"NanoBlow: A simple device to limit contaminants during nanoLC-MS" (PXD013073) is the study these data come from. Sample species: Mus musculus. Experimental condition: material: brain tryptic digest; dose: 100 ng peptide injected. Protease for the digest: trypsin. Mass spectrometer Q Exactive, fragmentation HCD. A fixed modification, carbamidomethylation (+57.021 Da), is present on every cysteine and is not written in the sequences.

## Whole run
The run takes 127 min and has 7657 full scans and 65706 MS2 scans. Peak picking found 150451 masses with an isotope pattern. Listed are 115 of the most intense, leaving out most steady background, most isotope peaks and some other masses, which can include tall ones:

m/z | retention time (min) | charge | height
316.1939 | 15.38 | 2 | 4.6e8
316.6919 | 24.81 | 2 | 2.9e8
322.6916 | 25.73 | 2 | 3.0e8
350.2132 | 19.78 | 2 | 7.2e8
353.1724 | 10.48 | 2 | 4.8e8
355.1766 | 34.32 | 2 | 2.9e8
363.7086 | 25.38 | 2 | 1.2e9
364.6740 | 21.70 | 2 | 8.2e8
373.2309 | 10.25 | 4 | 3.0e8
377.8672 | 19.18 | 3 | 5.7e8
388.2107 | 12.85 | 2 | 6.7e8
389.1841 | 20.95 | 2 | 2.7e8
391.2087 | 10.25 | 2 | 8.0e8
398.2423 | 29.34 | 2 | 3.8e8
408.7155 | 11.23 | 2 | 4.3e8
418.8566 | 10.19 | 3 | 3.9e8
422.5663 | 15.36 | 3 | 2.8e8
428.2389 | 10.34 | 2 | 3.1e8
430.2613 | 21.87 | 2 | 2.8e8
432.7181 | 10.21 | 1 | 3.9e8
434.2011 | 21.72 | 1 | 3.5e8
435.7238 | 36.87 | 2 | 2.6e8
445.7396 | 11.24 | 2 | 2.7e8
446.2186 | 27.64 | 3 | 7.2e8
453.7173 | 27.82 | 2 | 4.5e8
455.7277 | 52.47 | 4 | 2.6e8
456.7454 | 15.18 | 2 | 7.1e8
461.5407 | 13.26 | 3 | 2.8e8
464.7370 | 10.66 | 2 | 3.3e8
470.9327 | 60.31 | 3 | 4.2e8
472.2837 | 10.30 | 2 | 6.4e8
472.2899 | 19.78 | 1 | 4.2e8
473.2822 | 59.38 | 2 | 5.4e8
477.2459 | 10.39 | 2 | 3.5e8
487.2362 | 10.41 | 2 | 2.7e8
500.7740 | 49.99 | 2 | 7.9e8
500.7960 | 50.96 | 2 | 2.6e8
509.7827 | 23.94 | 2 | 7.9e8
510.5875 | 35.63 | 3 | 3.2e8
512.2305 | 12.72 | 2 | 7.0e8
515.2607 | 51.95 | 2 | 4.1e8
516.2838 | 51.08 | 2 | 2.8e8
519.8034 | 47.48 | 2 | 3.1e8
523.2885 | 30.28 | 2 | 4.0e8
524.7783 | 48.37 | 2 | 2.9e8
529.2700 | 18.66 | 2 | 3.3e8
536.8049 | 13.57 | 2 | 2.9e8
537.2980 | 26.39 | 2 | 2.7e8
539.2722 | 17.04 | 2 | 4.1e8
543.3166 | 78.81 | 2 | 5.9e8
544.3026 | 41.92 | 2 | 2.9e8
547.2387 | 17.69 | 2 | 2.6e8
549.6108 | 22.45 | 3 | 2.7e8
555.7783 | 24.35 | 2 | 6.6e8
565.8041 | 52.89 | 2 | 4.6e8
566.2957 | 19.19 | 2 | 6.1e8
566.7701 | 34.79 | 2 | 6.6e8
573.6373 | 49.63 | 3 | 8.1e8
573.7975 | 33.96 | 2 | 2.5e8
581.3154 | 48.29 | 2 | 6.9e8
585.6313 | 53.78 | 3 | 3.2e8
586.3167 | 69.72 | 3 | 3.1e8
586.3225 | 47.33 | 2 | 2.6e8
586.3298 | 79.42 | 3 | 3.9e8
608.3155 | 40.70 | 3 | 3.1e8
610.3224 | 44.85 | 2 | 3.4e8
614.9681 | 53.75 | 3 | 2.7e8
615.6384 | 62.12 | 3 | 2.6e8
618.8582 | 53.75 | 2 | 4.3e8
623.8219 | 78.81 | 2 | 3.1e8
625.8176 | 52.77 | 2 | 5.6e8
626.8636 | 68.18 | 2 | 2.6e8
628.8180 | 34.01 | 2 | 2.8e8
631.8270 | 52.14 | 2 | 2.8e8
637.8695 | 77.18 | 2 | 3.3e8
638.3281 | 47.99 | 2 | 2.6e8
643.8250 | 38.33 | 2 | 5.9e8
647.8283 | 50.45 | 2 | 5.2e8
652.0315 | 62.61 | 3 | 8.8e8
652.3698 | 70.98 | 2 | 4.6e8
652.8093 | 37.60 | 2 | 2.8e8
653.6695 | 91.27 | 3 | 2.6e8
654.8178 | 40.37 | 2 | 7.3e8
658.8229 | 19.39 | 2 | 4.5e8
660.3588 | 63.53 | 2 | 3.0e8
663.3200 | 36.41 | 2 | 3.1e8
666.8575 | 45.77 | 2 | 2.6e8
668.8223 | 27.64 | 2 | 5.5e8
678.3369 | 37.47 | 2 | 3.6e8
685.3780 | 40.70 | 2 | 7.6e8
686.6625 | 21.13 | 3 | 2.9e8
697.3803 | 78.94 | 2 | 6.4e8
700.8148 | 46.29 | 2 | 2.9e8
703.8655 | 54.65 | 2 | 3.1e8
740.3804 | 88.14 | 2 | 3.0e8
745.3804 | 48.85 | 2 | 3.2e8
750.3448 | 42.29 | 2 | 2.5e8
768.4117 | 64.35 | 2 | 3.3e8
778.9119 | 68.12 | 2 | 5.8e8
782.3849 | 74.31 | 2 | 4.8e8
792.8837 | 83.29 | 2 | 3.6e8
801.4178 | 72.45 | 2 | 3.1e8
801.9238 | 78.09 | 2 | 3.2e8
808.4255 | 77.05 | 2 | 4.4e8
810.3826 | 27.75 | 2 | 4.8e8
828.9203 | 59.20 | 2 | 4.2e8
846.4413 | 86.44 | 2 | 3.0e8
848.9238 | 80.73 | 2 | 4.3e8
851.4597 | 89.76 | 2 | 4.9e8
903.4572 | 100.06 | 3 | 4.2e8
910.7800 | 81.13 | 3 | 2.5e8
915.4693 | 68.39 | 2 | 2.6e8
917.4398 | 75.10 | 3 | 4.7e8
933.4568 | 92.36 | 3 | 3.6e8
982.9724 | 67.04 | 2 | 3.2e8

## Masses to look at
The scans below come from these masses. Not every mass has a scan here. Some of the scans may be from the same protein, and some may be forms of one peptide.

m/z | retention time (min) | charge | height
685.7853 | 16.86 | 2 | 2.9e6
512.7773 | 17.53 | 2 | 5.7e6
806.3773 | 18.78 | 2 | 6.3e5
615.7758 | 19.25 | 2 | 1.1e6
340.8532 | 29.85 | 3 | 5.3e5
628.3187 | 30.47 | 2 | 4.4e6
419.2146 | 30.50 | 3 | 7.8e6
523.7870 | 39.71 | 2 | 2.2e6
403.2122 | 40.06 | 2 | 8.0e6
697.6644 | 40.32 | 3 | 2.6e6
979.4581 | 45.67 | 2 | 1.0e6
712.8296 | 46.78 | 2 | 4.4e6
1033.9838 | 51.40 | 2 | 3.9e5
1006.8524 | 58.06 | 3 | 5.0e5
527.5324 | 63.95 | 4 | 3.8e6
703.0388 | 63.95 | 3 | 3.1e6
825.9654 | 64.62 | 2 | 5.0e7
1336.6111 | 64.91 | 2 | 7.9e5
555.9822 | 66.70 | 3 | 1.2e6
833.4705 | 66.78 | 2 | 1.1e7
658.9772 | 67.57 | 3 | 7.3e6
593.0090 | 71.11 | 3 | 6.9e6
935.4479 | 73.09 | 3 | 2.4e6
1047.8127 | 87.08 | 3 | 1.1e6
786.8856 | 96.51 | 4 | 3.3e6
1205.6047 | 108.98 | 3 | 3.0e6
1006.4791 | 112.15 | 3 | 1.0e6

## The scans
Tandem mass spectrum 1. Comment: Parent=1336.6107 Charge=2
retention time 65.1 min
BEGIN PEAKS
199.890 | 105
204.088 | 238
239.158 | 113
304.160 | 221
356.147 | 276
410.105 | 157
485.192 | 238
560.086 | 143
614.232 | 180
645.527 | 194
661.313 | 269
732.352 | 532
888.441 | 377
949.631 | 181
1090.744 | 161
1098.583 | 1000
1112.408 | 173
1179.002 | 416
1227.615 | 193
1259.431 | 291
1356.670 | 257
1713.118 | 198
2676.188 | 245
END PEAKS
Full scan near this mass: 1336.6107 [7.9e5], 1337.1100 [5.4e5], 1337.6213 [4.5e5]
Marked peaks: 304.160 is y2; 356.147 is internal PEE; 614.232 is internal PEEEE; 661.313 is y5; 732.352 is y6; 888.441 is y8; 1098.583 is y10; 1179.002 is y20^2+; 1227.615 is y11; 1356.670 is y12
Best candidate: TTIPEEEEEEEEEPIGVAVEEER
P(correct): 90%
Alternative assignments: none
Source protein: Lamin-B1 (Lmnb1, P14733)

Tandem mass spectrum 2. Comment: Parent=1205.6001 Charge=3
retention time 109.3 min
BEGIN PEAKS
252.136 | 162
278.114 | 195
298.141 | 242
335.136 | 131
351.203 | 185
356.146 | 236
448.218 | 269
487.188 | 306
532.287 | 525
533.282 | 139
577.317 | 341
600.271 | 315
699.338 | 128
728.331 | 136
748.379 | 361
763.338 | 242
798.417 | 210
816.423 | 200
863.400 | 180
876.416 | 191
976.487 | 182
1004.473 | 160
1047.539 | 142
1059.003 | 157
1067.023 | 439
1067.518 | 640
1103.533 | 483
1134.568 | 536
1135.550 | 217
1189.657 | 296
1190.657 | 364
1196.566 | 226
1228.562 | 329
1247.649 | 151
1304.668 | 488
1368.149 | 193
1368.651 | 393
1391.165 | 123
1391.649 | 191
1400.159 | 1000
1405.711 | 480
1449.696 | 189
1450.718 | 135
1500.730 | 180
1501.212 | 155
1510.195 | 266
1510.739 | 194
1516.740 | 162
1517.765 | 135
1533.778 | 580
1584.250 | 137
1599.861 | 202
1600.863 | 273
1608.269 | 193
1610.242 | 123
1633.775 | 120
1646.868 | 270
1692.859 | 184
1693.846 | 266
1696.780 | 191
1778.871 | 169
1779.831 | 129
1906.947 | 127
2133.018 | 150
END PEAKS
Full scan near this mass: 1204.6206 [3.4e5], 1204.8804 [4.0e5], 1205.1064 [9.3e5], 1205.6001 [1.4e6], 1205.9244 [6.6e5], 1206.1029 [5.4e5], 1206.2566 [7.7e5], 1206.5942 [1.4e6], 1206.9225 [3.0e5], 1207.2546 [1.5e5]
Marked peaks: 335.136 is internal GYN; 448.218 is b4; 577.317 is y4; 699.338 is b7-H2O; 798.417 is b8-H2O; 816.423 is b8; 1103.533 is y9; 1135.550 is b21^2+; 1196.566 is y21-CH4SO^2+; 1228.562 is y21^2+; 1368.149 is y24-CH4SO^2+; 1368.651 is y24-CH4SO^2+ M+1; 1391.165 is y24-H2O^2+; 1391.649 is y24-NH3^2+; 1400.159 is y24^2+; 1449.696 is y25^2+; 1584.250 is y28^2+
Best candidate: IGYNPATVPFVPISGWHGDNM(ox)LEPSPNMPWFK
P(correct): 35%
Alternative assignments: none
Source protein: Elongation factor 1-alpha 2 (Eef1a2, P62631), if the peptide is right

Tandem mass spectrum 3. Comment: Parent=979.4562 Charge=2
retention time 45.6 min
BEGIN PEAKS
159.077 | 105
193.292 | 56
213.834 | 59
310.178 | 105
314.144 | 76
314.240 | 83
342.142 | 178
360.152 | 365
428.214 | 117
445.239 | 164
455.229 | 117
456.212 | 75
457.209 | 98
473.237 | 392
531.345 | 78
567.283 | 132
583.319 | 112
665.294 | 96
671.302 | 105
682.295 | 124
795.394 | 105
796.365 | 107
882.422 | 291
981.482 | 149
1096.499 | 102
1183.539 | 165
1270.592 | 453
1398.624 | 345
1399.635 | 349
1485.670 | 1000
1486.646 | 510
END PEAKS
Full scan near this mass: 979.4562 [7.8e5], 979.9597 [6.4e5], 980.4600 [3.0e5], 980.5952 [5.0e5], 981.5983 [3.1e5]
Marked peaks: 159.077 is b2; 310.178 is y2; 342.142 is b4-H2O; 360.152 is b4; 445.239 is a5; 455.229 is b5-H2O; 456.212 is b5-NH3; 473.237 is b5; 567.283 is y4; 671.302 is y12^2+; 682.295 is y5; 795.394 is y6; 882.422 is y7; 981.482 is y8; 1096.499 is y9; 1183.539 is y10; 1270.592 is y11; 1398.624 is y13; 1399.635 is y13 M+1; 1485.670 is y14
Best candidate: TGSNISGASSDVSLDEQYK
P(correct): 99%
Alternative assignments: none
Source protein: Oxysterol-binding protein 1 (Osbp, Q3B7Z2)

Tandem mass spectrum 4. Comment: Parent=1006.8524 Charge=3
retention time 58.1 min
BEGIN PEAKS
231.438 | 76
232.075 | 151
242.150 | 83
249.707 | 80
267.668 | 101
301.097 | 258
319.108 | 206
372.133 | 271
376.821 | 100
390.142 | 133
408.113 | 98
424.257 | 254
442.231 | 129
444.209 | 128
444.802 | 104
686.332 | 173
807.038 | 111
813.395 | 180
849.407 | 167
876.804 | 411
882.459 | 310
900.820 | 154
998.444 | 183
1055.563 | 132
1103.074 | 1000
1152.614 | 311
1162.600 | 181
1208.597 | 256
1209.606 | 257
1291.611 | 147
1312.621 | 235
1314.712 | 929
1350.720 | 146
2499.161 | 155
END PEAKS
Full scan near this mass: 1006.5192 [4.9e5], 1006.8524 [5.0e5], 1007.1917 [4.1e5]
Marked peaks: 232.075 is b2; 301.097 is b3-H2O; 319.108 is b3; 372.133 is b4-H2O; 390.142 is b4; 424.257 is internal KPPT; 442.231 is internal PSEK; 813.395 is b9; 882.459 is y16^2+; 1103.074 is y20^2+; 1152.614 is y21^2+; 1314.712 is y25^2+
Best candidate: ACSAPGGLVPSEKPPTMSQAQPSIPRPTR with an M+1 precursor
P(correct): 60%
Alternative assignments: none
Source protein: Phospholipid transfer protein C2CD2L (C2cd2l, Q80X80), if the peptide is right

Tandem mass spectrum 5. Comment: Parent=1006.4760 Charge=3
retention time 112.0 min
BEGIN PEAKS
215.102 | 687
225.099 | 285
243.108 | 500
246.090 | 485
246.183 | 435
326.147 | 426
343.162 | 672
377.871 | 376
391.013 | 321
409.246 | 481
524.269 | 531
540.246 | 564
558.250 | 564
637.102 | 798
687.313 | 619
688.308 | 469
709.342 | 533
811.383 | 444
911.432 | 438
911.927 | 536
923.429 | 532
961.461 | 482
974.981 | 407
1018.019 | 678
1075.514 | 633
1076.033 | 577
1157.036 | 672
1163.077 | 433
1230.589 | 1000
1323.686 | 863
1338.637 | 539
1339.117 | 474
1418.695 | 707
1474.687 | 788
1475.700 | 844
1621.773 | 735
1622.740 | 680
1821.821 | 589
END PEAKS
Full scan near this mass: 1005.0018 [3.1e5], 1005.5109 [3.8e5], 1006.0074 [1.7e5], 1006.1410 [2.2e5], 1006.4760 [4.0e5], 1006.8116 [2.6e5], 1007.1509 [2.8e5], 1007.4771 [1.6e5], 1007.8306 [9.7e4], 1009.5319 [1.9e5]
Marked peaks: no assignments
Best candidate: no confident match

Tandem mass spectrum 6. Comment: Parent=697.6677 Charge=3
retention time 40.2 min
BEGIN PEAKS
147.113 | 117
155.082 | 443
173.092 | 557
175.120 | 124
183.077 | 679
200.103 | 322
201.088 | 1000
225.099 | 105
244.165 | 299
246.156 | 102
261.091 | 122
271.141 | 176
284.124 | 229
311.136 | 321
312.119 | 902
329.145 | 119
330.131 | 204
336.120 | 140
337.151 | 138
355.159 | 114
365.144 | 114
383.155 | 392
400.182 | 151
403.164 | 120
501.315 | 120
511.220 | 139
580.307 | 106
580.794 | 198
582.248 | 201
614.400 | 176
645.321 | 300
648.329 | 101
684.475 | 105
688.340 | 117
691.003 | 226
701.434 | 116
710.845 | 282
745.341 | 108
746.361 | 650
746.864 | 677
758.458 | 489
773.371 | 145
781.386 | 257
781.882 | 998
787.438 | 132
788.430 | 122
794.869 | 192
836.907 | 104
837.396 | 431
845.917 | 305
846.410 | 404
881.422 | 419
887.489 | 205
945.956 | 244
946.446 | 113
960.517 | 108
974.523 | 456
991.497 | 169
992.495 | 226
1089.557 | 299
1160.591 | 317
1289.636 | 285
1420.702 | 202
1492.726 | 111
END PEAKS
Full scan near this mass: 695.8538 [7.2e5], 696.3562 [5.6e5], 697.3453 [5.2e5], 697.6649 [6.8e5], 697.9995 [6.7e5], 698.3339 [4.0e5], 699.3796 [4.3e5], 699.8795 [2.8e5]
Marked peaks: 147.113 is y1; 173.092 is a2; 183.077 is b2-H2O; 200.103 is internal AQ; 201.088 is b2; 244.165 is y2; 261.091 is internal ME; 271.141 is internal AQA; 311.136 is internal EAQ-H2O; 312.119 is b3-H2O; 329.145 is internal EAQ; 330.131 is b3; 383.155 is b4-H2O; 400.182 is internal AEAQ; 403.164 is internal AAME; 501.315 is y4; 511.220 is b5-H2O; 580.794 is y11^2+; 582.248 is b6-H2O; 614.400 is y5; 645.321 is y12^2+; 701.434 is y6; 710.845 is y13^2+; 746.361 is y14^2+; 746.864 is y14^2+ M+1; 758.458 is y7; 773.371 is y15-NH3^2+; 781.882 is y15^2+; 836.907 is y16-H2O^2+; 837.396 is y16-NH3^2+; 845.917 is y16^2+; 881.422 is y17^2+; 887.489 is y8; 945.956 is y18^2+; 974.523 is y9; 1089.557 is y10; 1160.591 is y11; 1289.636 is y12; 1420.702 is y13
Best candidate: EAEAQAAMEAN(deam)SEGSLTRPK
P(correct): 99%
Alternative assignments: none
Source protein: Complexin-1 (Cplx1, P63040)

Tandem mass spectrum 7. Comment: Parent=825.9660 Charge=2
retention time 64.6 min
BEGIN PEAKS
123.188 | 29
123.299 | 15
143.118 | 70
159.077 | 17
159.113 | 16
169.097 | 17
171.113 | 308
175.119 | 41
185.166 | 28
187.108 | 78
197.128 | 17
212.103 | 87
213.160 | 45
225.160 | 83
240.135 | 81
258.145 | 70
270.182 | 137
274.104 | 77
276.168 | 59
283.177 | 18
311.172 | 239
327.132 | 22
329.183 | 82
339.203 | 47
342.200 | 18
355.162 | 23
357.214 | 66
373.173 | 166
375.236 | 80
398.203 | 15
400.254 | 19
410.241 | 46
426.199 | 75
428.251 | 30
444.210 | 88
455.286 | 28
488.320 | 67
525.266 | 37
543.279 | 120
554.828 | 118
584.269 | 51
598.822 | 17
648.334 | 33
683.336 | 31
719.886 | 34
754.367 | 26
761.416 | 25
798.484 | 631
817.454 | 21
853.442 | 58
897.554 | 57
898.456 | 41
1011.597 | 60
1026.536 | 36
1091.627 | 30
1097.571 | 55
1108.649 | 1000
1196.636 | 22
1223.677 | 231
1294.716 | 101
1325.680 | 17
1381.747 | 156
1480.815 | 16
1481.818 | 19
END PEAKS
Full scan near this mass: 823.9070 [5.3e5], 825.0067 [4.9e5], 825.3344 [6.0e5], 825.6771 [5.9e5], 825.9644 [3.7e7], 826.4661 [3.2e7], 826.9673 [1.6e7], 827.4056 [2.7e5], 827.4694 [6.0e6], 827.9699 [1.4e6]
Marked peaks: 143.118 is a2; 159.077 is internal SA; 159.113 is internal VS-CO; 169.097 is internal VS-H2O; 171.113 is b2; 175.119 is y1; 185.166 is internal VI-CO; 187.108 is internal VS; 197.128 is internal VP; 212.103 is internal PN; 213.160 is internal VI; 240.135 is internal AVS-H2O; 258.145 is internal AVS; 270.182 is b3; 274.104 is internal SAD; 276.168 is y2; 311.172 is internal PNV; 327.132 is internal DPN; 329.183 is internal AVSA; 339.203 is b4-H2O; 357.214 is b4; 373.173 is internal VSAD; 375.236 is y3; 400.254 is a5; 410.241 is b5-H2O; 426.199 is internal DPNV; 428.251 is b5; 488.320 is y4; 525.266 is b6-H2O; 543.279 is b6; 554.828 is y10^2+; 754.367 is b8; 798.484 is y7; 817.454 is parent-NH3^2+; 853.442 is b9; 897.554 is y8; 1011.597 is y9; 1091.627 is y10-NH3; 1108.649 is y10; 1223.677 is y11; 1294.716 is y12; 1381.747 is y13; 1480.815 is y14; 1481.818 is y14 M+1
Best candidate: VAVSADPNVPNVIVTR
P(correct): 99%
Alternative assignments: none
Source protein: Rho GDP-dissociation inhibitor 1 (Arhgdia, Q99PT1)

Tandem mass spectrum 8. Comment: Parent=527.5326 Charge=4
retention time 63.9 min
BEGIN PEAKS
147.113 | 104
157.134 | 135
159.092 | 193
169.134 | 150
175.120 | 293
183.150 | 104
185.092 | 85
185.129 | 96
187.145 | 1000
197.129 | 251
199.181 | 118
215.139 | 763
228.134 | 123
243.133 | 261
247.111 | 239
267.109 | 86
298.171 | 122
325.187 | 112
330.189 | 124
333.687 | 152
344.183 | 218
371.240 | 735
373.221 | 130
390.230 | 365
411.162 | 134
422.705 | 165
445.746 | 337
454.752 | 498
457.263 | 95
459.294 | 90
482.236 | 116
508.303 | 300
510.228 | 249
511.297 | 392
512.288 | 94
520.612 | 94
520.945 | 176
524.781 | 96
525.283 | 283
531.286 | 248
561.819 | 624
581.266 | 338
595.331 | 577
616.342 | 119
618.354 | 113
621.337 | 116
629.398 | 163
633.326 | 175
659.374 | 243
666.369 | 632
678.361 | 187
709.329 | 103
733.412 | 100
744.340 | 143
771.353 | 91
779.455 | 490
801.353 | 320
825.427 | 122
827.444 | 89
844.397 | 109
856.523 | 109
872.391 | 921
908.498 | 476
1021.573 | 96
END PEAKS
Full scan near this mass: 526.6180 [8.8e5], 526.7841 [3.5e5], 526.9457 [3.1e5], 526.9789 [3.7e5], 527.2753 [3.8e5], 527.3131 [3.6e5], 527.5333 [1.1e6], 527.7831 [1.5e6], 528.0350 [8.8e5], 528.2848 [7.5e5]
Marked peaks: 157.134 is internal AI-CO; 169.134 is internal PV-CO; 175.120 is y1; 185.129 is internal AI; 187.145 is internal IT-CO; 197.129 is internal PV; 215.139 is internal IT; 243.133 is internal LE; 267.109 is internal EH; 298.171 is y5^2+; 333.687 is y6^2+; 344.183 is internal TLE; 371.240 is y3; 390.230 is y7^2+; 411.162 is b4; 445.746 is y8-H2O^2+; 454.752 is y8^2+; 457.263 is internal ITLE; 482.236 is a5; 508.303 is y4; 510.228 is b5; 511.297 is y9^2+; 561.819 is y10^2+; 581.266 is b6; 595.331 is y5; 618.354 is y11^2+; 666.369 is y6; 744.340 is b7; 779.455 is y7; 801.353 is b8; 844.397 is a9; 872.391 is b9; 908.498 is y8; 1021.573 is y9
Best candidate: GSEHVAYGAITLELASHPVR
P(correct): 99%
Alternative assignments: none
Source protein: Metabotropic glutamate receptor 3 (Grm3, Q9QYS2)

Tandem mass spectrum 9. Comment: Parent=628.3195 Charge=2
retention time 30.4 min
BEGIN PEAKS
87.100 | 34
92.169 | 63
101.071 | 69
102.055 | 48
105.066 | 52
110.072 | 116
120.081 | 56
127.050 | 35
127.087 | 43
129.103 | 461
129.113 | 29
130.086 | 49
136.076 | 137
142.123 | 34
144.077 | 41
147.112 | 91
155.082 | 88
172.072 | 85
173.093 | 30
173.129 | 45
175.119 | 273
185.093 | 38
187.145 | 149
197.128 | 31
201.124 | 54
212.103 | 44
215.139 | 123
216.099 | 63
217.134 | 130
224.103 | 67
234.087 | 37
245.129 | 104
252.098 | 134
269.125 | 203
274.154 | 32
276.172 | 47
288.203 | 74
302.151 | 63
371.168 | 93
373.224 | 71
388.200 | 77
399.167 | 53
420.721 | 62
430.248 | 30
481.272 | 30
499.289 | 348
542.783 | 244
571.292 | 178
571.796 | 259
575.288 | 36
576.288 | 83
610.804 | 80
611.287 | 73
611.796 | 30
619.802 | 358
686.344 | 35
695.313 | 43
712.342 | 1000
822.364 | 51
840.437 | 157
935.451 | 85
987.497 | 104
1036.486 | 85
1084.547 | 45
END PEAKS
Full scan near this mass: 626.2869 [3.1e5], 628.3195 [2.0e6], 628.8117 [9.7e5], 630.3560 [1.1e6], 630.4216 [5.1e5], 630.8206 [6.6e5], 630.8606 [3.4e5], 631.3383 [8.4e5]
Marked peaks: 120.081 is F immonium; 127.087 is internal GP-CO; 129.113 is R immonium; 136.076 is Y immonium; 144.077 is a2; 155.082 is internal GP; 172.072 is b2; 175.119 is y1; 212.103 is internal PN; 217.134 is internal PF-CO; 245.129 is internal PF; 252.098 is b3-NH3; 269.125 is b3; 276.172 is internal FK; 302.151 is internal GPF; 373.224 is internal PFK; 399.167 is b4-NH3; 420.721 is y6^2+; 430.248 is internal GPFK; 542.783 is y8^2+; 571.292 is y9^2+; 619.802 is parent-NH3^2+; 695.313 is y5-NH3; 712.342 is y5; 840.437 is y6; 987.497 is y7
Best candidate: NGPFKPNYYR
P(correct): 99%
Alternative assignments: none
Source protein: S-adenosylhomocysteine hydrolase-like protein 1 (Ahcyl1, Q80SW1) (or a close relative)

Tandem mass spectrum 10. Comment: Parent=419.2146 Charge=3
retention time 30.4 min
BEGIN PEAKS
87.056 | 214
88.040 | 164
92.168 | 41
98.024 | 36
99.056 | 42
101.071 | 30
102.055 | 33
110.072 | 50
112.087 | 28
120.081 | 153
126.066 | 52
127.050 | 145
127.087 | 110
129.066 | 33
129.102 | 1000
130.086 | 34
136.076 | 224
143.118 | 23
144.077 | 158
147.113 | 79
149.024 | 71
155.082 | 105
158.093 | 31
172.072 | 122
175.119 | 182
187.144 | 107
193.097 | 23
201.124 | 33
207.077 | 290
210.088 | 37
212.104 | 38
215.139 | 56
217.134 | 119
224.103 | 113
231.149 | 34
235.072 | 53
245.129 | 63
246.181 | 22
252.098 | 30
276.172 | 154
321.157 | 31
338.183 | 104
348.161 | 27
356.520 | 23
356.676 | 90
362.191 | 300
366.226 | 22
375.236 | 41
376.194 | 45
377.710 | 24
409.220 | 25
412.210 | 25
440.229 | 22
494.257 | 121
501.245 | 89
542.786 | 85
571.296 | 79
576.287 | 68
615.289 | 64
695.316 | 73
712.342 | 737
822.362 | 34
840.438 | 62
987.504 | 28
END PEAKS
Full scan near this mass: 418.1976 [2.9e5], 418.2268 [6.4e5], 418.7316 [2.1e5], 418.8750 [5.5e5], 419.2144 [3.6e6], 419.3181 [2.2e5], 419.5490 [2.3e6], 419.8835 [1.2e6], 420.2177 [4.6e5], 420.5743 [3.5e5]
Same neutral mass as scan 9, in a different charge state and at about the same time. Shared peaks include scan 9's b2, y1, y5, y6, y7, y8^2+ and y9^2+.
Marked peaks: 87.056 is a1; 112.087 is R-NH3 immonium; 120.081 is F immonium; 127.087 is internal GP-CO; 136.076 is Y immonium; 144.077 is a2; 155.082 is internal GP; 158.093 is y1-NH3; 172.072 is b2; 175.119 is y1; 212.104 is internal PN; 217.134 is internal PF-CO; 245.129 is internal PF; 252.098 is b3-NH3; 276.172 is internal FK; 321.157 is y2-NH3; 338.183 is y2; 348.161 is y5-NH3^2+; 356.676 is y5^2+; 362.191 is y8^3+; 412.210 is y6-NH3^2+; 494.257 is y7^2+; 501.245 is y3; 542.786 is y8^2+; 571.296 is y9^2+; 615.289 is y4; 695.316 is y5-NH3; 712.342 is y5; 840.438 is y6; 987.504 is y7
Best candidate: NGPFKPNYYR
P(correct): 99%
Alternative assignments: none
Source protein: S-adenosylhomocysteine hydrolase-like protein 1 (Ahcyl1, Q80SW1) (or a close relative)

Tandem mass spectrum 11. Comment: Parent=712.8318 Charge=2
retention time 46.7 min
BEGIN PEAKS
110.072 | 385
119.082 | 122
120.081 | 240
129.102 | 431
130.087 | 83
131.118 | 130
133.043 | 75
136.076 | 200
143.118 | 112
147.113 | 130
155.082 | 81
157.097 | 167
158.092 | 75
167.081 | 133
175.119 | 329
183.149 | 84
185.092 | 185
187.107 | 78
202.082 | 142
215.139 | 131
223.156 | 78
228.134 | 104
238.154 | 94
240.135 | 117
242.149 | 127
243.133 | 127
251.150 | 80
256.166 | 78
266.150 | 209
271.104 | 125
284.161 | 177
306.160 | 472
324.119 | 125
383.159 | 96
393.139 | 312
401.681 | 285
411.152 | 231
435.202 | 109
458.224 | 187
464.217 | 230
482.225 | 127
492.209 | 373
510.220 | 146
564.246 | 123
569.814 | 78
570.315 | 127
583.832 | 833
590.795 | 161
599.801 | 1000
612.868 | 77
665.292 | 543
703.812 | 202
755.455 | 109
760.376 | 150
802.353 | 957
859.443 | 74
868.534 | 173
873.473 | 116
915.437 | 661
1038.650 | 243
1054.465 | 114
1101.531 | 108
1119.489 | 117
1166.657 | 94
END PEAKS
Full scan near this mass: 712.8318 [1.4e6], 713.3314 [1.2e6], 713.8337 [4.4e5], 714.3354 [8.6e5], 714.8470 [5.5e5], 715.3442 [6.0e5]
Marked peaks: 110.072 is H immonium; 157.097 is internal PS-CO; 158.092 is y1-NH3; 167.081 is internal PS-H2O; 175.119 is y1; 185.092 is internal PS; 187.107 is internal SV; 223.156 is internal LH-CO; 251.150 is internal LH; 266.150 is internal PSV-H2O; 284.161 is internal PSV; 306.160 is y2; 324.119 is b3; 383.159 is a4; 393.139 is b4-H2O; 401.681 is y6^2+; 411.152 is b4; 435.202 is y3; 458.224 is y7^2+; 482.225 is a5; 492.209 is b5-H2O; 510.220 is b5; 564.246 is y4; 590.795 is y10-H2O^2+; 599.801 is y10^2+; 665.292 is y5; 802.353 is y6; 915.437 is y7; 1101.531 is y9; 1119.489 is b10
Best candidate: (pyro)-QDPSVLHTEEMR
P(correct): 99%
Alternative assignments: none
Source protein: Hsc70-interacting protein (St13, Q99L47)

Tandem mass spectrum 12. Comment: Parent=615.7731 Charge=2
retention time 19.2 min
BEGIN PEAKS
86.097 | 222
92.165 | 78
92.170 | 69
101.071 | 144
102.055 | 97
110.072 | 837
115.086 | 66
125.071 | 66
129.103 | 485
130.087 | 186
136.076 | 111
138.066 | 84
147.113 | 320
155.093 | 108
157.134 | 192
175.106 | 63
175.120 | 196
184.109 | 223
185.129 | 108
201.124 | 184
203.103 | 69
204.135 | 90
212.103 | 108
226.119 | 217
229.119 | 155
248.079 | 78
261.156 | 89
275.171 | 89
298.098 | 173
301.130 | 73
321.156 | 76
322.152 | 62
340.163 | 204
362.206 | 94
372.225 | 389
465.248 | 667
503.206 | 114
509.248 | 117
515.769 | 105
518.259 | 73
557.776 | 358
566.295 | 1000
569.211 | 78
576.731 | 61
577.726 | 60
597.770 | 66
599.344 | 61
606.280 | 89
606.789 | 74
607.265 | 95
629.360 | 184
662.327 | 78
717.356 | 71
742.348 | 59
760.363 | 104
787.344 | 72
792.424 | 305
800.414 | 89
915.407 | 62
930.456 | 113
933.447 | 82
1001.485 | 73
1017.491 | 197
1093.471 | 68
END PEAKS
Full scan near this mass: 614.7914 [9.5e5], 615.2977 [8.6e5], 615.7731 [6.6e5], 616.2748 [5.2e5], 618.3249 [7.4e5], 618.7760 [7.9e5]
Marked peaks: 110.072 is H immonium; 129.103 is y1-H2O; 130.087 is y1-NH3; 147.113 is y1; 261.156 is y2; 298.098 is b2; 362.206 is y3; 569.211 is b5; 607.265 is parent-NH3^2+; 662.327 is y5; 933.447 is y8; 1093.471 is y9
Best candidate: HCGDVWNTNK
P(correct): 99%
Alternative assignments: none
Source protein: Coiled-coil domain-containing protein 127 (Ccdc127, Q3TC33)

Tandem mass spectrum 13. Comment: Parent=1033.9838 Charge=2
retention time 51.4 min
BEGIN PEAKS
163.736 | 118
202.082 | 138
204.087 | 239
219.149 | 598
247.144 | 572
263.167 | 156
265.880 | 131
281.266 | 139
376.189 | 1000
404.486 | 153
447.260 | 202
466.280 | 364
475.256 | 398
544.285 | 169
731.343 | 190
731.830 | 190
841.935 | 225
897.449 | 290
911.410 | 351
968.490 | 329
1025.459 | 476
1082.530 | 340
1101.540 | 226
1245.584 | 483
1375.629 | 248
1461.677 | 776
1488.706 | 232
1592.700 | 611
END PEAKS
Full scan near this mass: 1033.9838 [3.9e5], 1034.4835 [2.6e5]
Marked peaks: 376.189 is y3; 475.256 is y4; 731.343 is b11^2+; 1025.459 is parent-NH3^2+; 1461.677 is b11; 1592.700 is b12
Best candidate: (ac)-AAYSWWRQPSWMVDNK
P(correct): 60%
Alternative assignments: none
Source protein: Leukemia inhibitory factor receptor (Lifr, P42703), if the peptide is right

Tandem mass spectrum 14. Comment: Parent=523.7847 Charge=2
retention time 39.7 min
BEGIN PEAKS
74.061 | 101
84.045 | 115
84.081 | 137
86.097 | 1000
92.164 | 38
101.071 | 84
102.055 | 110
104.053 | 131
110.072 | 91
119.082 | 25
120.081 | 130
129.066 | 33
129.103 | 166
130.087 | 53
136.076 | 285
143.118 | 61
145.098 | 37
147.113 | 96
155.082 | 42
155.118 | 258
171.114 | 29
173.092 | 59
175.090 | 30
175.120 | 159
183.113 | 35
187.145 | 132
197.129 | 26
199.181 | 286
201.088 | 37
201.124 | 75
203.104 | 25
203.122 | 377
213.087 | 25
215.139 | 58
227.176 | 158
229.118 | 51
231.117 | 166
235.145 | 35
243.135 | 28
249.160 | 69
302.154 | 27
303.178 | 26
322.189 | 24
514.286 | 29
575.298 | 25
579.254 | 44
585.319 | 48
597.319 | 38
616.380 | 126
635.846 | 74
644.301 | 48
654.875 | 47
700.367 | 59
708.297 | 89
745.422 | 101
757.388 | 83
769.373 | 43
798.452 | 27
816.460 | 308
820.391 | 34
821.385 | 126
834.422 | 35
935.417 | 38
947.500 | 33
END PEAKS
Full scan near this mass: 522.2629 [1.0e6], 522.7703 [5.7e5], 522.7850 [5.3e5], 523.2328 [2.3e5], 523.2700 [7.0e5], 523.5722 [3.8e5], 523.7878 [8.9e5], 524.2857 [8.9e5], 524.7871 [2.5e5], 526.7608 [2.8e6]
Marked peaks: 74.061 is T immonium; 84.045 is E-H2O immonium; 86.097 is L/I immonium; 102.055 is E immonium; 104.053 is M immonium; 175.120 is y1; 203.122 is a2; 231.117 is b2; 302.154 is b3; 616.380 is y6; 745.422 is y7; 798.452 is y8-H2O; 816.460 is y8; 947.500 is y9
Best candidate: VMAEGTAVLR
P(correct): 90%
Alternative assignments: none
Source protein: MOB-like protein phocein (Mob4, Q6PEB6)

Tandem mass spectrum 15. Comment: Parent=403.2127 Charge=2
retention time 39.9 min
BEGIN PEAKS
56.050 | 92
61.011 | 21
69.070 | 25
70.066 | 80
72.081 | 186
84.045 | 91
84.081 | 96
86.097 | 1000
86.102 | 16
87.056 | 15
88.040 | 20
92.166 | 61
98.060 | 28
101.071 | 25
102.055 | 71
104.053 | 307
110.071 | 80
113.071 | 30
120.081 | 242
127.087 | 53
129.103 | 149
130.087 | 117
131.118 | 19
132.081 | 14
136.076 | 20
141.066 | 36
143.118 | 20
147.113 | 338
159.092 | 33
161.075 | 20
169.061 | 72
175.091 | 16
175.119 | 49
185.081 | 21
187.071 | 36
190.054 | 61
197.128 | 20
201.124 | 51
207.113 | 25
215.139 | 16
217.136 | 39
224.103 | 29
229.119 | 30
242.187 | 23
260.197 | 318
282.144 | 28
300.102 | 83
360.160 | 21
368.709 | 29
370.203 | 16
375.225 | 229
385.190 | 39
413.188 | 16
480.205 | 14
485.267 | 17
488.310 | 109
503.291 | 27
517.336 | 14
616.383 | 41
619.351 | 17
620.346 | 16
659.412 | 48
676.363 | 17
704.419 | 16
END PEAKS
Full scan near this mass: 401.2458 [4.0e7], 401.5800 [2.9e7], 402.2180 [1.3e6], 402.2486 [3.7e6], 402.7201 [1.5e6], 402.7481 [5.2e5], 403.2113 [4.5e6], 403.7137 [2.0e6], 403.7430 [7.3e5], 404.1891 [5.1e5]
Marked peaks: 84.045 is E-H2O immonium; 84.081 is K-NH3 immonium; 86.097 is L/I immonium; 88.040 is D immonium; 102.055 is a1; 104.053 is M immonium; 129.103 is y1-H2O; 130.087 is y1-NH3; 147.113 is y1; 169.061 is b2-H2O; 187.071 is b2; 201.124 is internal ID-CO; 229.119 is internal ID; 242.187 is y2-H2O; 260.197 is y2; 300.102 is b3-H2O; 360.160 is internal MID; 375.225 is y3; 413.188 is b4-H2O; 488.310 is y4; 619.351 is y5
Best candidate: EGMIDIK
P(correct): 99%
Alternative assignments: none
Source protein: Ras-related protein Rab-6B (Rab6b, P61294)

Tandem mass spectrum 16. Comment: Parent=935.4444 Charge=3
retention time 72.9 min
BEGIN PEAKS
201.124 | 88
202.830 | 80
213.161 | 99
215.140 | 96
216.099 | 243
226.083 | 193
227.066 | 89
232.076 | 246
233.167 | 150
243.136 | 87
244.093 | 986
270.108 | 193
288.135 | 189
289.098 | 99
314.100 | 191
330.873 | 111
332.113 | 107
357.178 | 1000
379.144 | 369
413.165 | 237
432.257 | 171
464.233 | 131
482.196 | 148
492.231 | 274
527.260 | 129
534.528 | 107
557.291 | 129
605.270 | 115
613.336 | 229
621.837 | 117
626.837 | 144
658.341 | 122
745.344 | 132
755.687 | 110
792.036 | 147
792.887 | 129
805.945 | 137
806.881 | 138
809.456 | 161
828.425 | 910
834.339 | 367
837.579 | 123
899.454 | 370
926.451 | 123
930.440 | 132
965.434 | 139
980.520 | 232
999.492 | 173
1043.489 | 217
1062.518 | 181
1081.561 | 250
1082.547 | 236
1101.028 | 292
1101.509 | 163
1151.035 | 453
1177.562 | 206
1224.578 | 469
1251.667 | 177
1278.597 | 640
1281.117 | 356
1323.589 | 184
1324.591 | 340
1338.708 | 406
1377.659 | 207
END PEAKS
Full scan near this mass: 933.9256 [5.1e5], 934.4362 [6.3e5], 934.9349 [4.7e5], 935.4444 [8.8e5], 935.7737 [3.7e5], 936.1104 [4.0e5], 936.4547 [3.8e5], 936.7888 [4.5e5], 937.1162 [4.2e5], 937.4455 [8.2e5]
Marked peaks: 216.099 is a2; 226.083 is b2-H2O; 227.066 is b2-NH3; 244.093 is b2; 357.178 is b3; 613.336 is y5; 809.456 is y7; 926.451 is y17-NH3^2+; 980.520 is y9; 999.492 is y18^2+; 1081.561 is y10; 1151.035 is y21^2+; 1224.578 is y22^2+; 1251.667 is y12; 1281.117 is y23^2+; 1338.708 is y13
Best candidate: NELFTDSECQEISAVTGNPVHESLK
P(correct): 90%
Alternative assignments: none
Source protein: Malonyl-CoA decarboxylase, mitochondrial (Mlycd, Q99J39)
Likely also present: ACFLVTDYAPSPDGSIR (2+, m/z 934.95): 232.076 is b2; 379.144 is b3; 432.257 is y4; 492.231 is b4; 828.425 is y8; 1062.518 is y10; 1278.597 is y12

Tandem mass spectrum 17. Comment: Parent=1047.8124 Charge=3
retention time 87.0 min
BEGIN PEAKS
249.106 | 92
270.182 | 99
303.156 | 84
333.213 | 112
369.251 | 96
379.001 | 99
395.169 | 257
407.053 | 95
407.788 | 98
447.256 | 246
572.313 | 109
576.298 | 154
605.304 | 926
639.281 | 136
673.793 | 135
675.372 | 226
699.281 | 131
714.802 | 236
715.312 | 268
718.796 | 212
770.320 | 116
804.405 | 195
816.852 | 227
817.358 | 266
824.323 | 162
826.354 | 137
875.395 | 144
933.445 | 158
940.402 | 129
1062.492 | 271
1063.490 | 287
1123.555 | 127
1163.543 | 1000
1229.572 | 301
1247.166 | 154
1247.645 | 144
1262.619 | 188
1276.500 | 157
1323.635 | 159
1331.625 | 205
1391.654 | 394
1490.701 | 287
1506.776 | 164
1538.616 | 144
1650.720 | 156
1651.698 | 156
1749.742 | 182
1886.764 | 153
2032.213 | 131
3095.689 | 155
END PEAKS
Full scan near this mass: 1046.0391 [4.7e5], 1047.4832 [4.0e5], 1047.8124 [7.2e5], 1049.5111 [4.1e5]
Marked peaks: 303.156 is b6^2+; 333.213 is y3; 395.169 is b4; 447.256 is y4; 576.298 is y5; 605.304 is b6; 675.372 is y6; 804.405 is y7; 817.358 is b15-H2O^2+; 826.354 is b15^2+; 933.445 is y8; 940.402 is b17^2+; 1062.492 is y9; 1063.490 is y9 M+1; 1163.543 is y10; 1262.619 is y11; 1391.654 is y12; 1490.701 is y13; 1538.616 is b14; 1651.698 is b15
Best candidate: HGAEPLPSEDEN(deam)CTLVEVTEEEVENSVK
P(correct): 75%
Alternative assignments: HGAEPLPSEDENCTLVEVTEEEVENSVK with an M+1 precursor [10%]
Deamidation and a 13C precursor both add about 1 Da.
Source protein: Calcium/calmodulin-dependent protein kinase kinase 2 (Camkk2, Q8C078)

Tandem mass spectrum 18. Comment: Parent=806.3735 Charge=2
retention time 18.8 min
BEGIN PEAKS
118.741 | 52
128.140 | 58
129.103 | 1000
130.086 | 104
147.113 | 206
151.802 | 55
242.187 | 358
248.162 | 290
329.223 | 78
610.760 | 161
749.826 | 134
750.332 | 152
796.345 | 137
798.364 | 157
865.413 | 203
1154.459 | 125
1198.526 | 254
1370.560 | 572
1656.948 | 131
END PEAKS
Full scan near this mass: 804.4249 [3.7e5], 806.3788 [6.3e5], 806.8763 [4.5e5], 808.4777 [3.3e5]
Marked peaks: 129.103 is y1-H2O; 130.086 is y1-NH3; 147.113 is y1; 242.187 is b2; 248.162 is y2; 329.223 is b3; 749.826 is y12^2+; 750.332 is y12^2+ M+1; 865.413 is y7; 1370.560 is y11
Best candidate: LKSECESQECITK
P(correct): 99%
Alternative assignments: none
Source protein: LanC-like protein 2 (Lancl2, Q9JJK2)

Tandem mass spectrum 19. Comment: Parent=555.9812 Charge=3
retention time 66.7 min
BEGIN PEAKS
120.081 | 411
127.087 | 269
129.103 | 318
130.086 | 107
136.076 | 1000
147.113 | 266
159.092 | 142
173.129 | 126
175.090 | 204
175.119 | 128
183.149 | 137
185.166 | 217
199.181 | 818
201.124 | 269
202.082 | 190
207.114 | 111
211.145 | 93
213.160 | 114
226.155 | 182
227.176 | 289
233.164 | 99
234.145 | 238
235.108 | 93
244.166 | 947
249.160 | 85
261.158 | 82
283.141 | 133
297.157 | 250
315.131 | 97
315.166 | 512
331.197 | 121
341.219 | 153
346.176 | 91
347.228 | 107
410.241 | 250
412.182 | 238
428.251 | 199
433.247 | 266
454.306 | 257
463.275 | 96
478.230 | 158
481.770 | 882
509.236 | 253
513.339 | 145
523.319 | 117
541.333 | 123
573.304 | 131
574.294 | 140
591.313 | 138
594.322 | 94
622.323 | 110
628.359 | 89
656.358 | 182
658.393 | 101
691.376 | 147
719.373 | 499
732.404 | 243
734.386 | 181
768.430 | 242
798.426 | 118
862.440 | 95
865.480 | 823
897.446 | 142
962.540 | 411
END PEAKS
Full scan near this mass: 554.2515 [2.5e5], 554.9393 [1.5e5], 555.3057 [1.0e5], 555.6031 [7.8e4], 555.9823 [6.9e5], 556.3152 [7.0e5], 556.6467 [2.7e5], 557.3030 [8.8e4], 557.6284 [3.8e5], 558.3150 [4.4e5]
Marked peaks: 129.103 is y1-H2O; 130.086 is y1-NH3; 136.076 is Y immonium; 147.113 is y1; 173.129 is internal SL-CO; 183.149 is internal PI-CO; 199.181 is a2; 201.124 is internal SL; 202.082 is internal NS; 211.145 is internal PI; 226.155 is y2-H2O; 227.176 is b2; 244.166 is y2; 283.141 is internal PGQ; 297.157 is internal INS-H2O; 315.131 is internal GQE; 315.166 is internal INS; 341.219 is b3; 410.241 is b4-H2O; 412.182 is internal PGQE; 428.251 is b4; 433.247 is y8^2+; 454.306 is y4; 478.230 is internal NSLY; 481.770 is y9^2+; 509.236 is internal PPGQE; 513.339 is a5; 523.319 is b5-H2O; 541.333 is b5; 622.323 is internal PGQEPI; 768.430 is y7; 865.480 is y8; 962.540 is y9
Best candidate: LINSLYPPGQEPIPK
P(correct): 99%
Alternative assignments: none
Source protein: Transgelin-3 (Tagln3, Q9R1Q8)
Likely also present: AMSRPILYSNWLSK (3+, m/z 555.98): 234.145 is y2; 347.228 is y3; 656.358 is b6; 734.386 is y6; 897.446 is y7

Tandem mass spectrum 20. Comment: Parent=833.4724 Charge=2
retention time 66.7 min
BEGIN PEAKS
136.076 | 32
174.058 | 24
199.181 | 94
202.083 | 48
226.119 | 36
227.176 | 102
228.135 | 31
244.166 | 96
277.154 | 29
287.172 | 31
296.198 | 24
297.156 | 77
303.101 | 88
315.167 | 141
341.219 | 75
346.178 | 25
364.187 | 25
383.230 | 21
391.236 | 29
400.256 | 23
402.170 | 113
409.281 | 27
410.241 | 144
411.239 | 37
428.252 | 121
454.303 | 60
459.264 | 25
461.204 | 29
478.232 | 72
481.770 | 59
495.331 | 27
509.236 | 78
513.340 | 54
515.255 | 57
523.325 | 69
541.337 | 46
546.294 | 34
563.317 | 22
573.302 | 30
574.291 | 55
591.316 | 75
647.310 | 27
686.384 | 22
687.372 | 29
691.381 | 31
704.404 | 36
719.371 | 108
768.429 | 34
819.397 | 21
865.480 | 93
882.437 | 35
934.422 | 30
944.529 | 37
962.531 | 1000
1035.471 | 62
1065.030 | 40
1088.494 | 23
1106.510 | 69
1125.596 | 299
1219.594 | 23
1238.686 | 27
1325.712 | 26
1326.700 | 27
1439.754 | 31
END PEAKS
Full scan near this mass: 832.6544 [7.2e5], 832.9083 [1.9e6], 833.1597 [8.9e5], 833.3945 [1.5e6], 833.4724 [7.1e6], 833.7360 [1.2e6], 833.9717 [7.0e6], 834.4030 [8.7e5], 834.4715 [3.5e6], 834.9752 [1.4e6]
Same neutral mass as scan 19, at another charge and at about the same time. The peaks in common include that scan's b4, b5, y2, y4, y7, y8, y9 and y9^2+.
Marked peaks: 136.076 is Y immonium; 199.181 is a2; 202.083 is internal NS; 227.176 is b2; 228.135 is internal IN; 244.166 is y2; 277.154 is internal LY; 297.156 is internal INS-H2O; 315.167 is internal INS; 341.219 is b3; 346.178 is internal SLY-H2O; 364.187 is internal SLY; 400.256 is a4; 410.241 is b4-H2O; 428.252 is b4; 454.303 is y4; 478.232 is internal NSLY; 481.770 is y9^2+; 509.236 is internal PPGQE; 513.340 is a5; 523.325 is b5-H2O; 541.337 is b5; 686.384 is b6-H2O; 687.372 is b6-NH3; 704.404 is b6; 768.429 is y7; 865.480 is y8; 944.529 is y9-H2O; 962.531 is y9; 1125.596 is y10; 1238.686 is y11; 1325.712 is y12; 1439.754 is y13
Best candidate: LINSLYPPGQEPIPK
P(correct): 99%
Alternative assignments: none
Source protein: Transgelin-3 (Tagln3, Q9R1Q8)

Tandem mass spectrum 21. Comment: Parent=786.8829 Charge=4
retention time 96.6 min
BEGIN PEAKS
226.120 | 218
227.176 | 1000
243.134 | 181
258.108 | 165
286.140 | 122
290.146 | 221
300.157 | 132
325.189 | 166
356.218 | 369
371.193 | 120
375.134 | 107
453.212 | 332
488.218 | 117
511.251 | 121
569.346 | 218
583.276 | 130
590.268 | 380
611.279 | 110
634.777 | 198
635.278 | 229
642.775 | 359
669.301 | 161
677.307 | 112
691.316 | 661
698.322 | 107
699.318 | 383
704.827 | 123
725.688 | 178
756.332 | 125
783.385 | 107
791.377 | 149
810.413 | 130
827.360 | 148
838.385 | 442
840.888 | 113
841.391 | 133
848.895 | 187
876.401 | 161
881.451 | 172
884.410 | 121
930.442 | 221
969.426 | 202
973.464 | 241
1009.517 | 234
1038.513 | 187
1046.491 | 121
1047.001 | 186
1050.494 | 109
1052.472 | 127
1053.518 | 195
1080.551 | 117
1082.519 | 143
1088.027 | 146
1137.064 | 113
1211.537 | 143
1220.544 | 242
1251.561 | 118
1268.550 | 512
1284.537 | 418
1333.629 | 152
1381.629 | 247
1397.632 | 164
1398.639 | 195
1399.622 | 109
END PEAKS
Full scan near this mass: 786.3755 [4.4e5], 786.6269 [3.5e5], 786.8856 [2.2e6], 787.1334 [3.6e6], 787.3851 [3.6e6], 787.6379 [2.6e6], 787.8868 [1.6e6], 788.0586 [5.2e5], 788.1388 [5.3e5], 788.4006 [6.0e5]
Marked peaks: 226.120 is internal PQ; 227.176 is b2; 243.134 is internal LE; 258.108 is internal ADA; 286.140 is internal VAD; 290.146 is y2; 300.157 is internal DAI; 325.189 is internal PQV; 356.218 is b3; 371.193 is internal ADAI; 375.134 is internal EMN; 453.212 is y3; 488.218 is internal LEMN; 511.251 is internal PQVAD; 590.268 is y4; 642.775 is y10^2+; 691.316 is y5; 699.318 is y11^2+; 791.377 is y13^2+; 838.385 is y6; 848.895 is y14^2+; 884.410 is y15^2+; 930.442 is y24^3+; 1046.491 is y18^2+; 1047.001 is y18^2+ M+1; 1053.518 is b9; 1080.551 is b20^2+; 1220.544 is y10-CH4SO; 1284.537 is y10; 1333.629 is y11-CH4SO; 1397.632 is y11; 1398.639 is y11 M+1
Best candidate: LLEMNLMHAPQVADAILGNQM(ox)FTHYDR
P(correct): 98%
Alternative assignments: none
Source protein: Clathrin heavy chain 1 (Cltc, Q68FD5)
Likely also present: IRDEDKESTFGYVHGVSGPVVTACDMAGAAMYELVR (5+, m/z 786.98): 810.413 is y6; 881.451 is y7; 973.464 is b8; 1009.517 is y9

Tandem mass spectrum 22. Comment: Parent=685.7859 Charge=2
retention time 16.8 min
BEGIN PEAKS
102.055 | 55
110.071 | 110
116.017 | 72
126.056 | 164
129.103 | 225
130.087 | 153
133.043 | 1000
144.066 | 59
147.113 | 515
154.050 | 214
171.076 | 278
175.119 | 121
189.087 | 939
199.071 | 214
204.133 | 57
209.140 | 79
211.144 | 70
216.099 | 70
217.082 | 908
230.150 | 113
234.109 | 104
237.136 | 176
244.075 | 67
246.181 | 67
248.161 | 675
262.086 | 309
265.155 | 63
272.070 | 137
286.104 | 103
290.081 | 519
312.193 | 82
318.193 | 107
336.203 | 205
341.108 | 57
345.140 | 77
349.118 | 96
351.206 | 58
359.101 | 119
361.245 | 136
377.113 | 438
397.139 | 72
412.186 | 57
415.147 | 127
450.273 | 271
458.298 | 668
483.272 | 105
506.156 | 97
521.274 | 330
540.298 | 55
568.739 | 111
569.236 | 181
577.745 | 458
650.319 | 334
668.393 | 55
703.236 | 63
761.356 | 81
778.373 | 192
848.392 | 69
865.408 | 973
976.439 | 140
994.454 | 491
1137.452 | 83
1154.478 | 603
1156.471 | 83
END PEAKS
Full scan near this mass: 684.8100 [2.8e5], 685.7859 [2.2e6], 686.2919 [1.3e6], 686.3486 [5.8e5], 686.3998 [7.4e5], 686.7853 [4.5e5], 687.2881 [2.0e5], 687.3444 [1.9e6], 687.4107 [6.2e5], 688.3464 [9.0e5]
Compared with scan 18, the neutral mass is about 241.18 Da lighter. The peaks in common include scan 18's y1, y2 and y7.
Marked peaks: 102.055 is E immonium; 129.103 is y1-H2O; 130.087 is y1-NH3; 133.043 is C(cam) immonium; 147.113 is y1; 189.087 is a2; 199.071 is b2-H2O; 216.099 is internal SQ; 217.082 is b2; 230.150 is y2-H2O; 248.161 is y2; 262.086 is internal EC-CO; 272.070 is internal EC-H2O; 290.081 is internal EC; 345.140 is internal ESQ; 349.118 is a3; 359.101 is b3-H2O; 361.245 is y3; 377.113 is b3; 506.156 is b4; 521.274 is y4; 568.739 is y9-H2O^2+; 569.236 is y9-NH3^2+; 577.745 is y9^2+; 650.319 is y5; 703.236 is b6-H2O; 761.356 is y6-NH3; 778.373 is y6; 865.408 is y7; 976.439 is y8-H2O; 994.454 is y8; 1137.452 is y9-NH3; 1154.478 is y9
Best candidate: SECESQECITK
P(correct): 99%
Alternative assignments: none
Source protein: LanC-like protein 2 (Lancl2, Q9JJK2)

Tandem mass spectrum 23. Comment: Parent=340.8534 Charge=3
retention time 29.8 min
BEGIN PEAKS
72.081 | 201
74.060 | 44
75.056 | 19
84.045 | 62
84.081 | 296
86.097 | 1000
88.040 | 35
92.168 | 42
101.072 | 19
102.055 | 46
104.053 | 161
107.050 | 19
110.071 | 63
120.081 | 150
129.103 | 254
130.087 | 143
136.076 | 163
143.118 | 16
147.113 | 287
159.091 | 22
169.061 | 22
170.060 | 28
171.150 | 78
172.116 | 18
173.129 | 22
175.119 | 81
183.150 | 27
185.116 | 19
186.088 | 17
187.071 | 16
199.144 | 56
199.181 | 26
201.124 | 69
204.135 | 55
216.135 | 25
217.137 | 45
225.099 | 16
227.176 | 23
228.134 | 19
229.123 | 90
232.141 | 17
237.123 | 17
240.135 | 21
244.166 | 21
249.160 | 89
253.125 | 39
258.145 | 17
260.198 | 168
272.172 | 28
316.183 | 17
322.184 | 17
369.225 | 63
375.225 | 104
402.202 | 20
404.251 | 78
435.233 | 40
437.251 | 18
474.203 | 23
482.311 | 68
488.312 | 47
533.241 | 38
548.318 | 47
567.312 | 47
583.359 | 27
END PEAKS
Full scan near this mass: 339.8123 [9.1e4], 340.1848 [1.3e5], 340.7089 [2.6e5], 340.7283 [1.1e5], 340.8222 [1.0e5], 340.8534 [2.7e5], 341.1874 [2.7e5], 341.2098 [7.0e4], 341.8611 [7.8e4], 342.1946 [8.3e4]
Relative to scan 15, this peptide measures about 215.13 Da heavier. Shared peaks include scan 15's y1, y2, y3 and y4. Moved by the same mass: that scan's b2 to 402.202 (b4 here).
Marked peaks: 74.060 is y1^2+; 84.045 is E-H2O immonium; 84.081 is K-NH3 immonium; 86.097 is L/I immonium; 88.040 is D immonium; 102.055 is E immonium; 104.053 is M immonium; 129.103 is y1-H2O; 130.087 is y1-NH3; 147.113 is y1; 169.061 is internal EG-H2O; 187.071 is internal EG; 216.135 is b2; 240.135 is internal KE-H2O; 258.145 is internal KE; 260.198 is y2; 375.225 is y3; 402.202 is b4; 488.312 is y4; 533.241 is b5
Best candidate: SKEGMIDIK
P(correct): 99%
Alternative assignments: none
Source protein: Ras-related protein Rab-6B (Rab6b, P61294)

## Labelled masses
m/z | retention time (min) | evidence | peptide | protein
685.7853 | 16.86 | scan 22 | SECESQECITK | Lancl2
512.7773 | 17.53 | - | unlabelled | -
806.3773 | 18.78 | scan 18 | LKSECESQECITK | Lancl2
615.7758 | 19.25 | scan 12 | HCGDVWNTNK | Ccdc127
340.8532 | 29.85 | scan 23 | SKEGMIDIK | Rab6b
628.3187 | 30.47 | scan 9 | NGPFKPNYYR | Ahcyl1 (or a close relative)
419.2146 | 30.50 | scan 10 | NGPFKPNYYR | Ahcyl1 (or a close relative)
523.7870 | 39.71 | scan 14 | VMAEGTAVLR | Mob4
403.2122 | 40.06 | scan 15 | EGMIDIK | Rab6b
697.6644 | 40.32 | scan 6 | EAEAQAAMEAN(deam)SEGSLTRPK | Cplx1
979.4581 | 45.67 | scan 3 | TGSNISGASSDVSLDEQYK | Osbp
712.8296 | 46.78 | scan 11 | (pyro)-QDPSVLHTEEMR | St13
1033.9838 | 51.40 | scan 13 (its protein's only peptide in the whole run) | (ac)-AAYSWWRQPSWMVDNK (uncertain) | Lifr, if the peptide is right (rests on one peptide)
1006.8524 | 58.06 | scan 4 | ACSAPGGLVPSEKPPTMSQAQPSIPRPTR with an M+1 precursor (uncertain) | C2cd2l, if the peptide is right
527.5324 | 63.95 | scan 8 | GSEHVAYGAITLELASHPVR | Grm3
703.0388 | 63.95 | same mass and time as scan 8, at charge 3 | GSEHVAYGAITLELASHPVR | Grm3
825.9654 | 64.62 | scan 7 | VAVSADPNVPNVIVTR | Arhgdia
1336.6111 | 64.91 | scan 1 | TTIPEEEEEEEEEPIGVAVEEER | Lmnb1
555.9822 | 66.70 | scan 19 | LINSLYPPGQEPIPK | Tagln3
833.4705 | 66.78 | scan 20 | LINSLYPPGQEPIPK | Tagln3
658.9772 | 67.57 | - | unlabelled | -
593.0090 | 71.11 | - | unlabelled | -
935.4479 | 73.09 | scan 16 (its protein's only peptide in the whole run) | NELFTDSECQEISAVTGNPVHESLK | Mlycd (rests on one peptide)
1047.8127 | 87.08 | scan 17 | HGAEPLPSEDEN(deam)CTLVEVTEEEVENSVK (uncertain) | Camkk2
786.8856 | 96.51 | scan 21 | LLEMNLMHAPQVADAILGNQM(ox)FTHYDR | Cltc
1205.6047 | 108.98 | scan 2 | IGYNPATVPFVPISGWHGDNM(ox)LEPSPNMPWFK (only a guess) | Eef1a2, if the peptide is right
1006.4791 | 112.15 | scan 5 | unlabelled | -

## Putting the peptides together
- Scans 15 and 23: 2 peptides of Ras-related protein Rab-6B (Rab6b, P61294). These scans cover residues 184-192 of its 208 residues.
- Scans 18 and 22: 2 peptides of LanC-like protein 2 (Lancl2, Q9JJK2). These scans cover residues 165-177 of its 450 residues.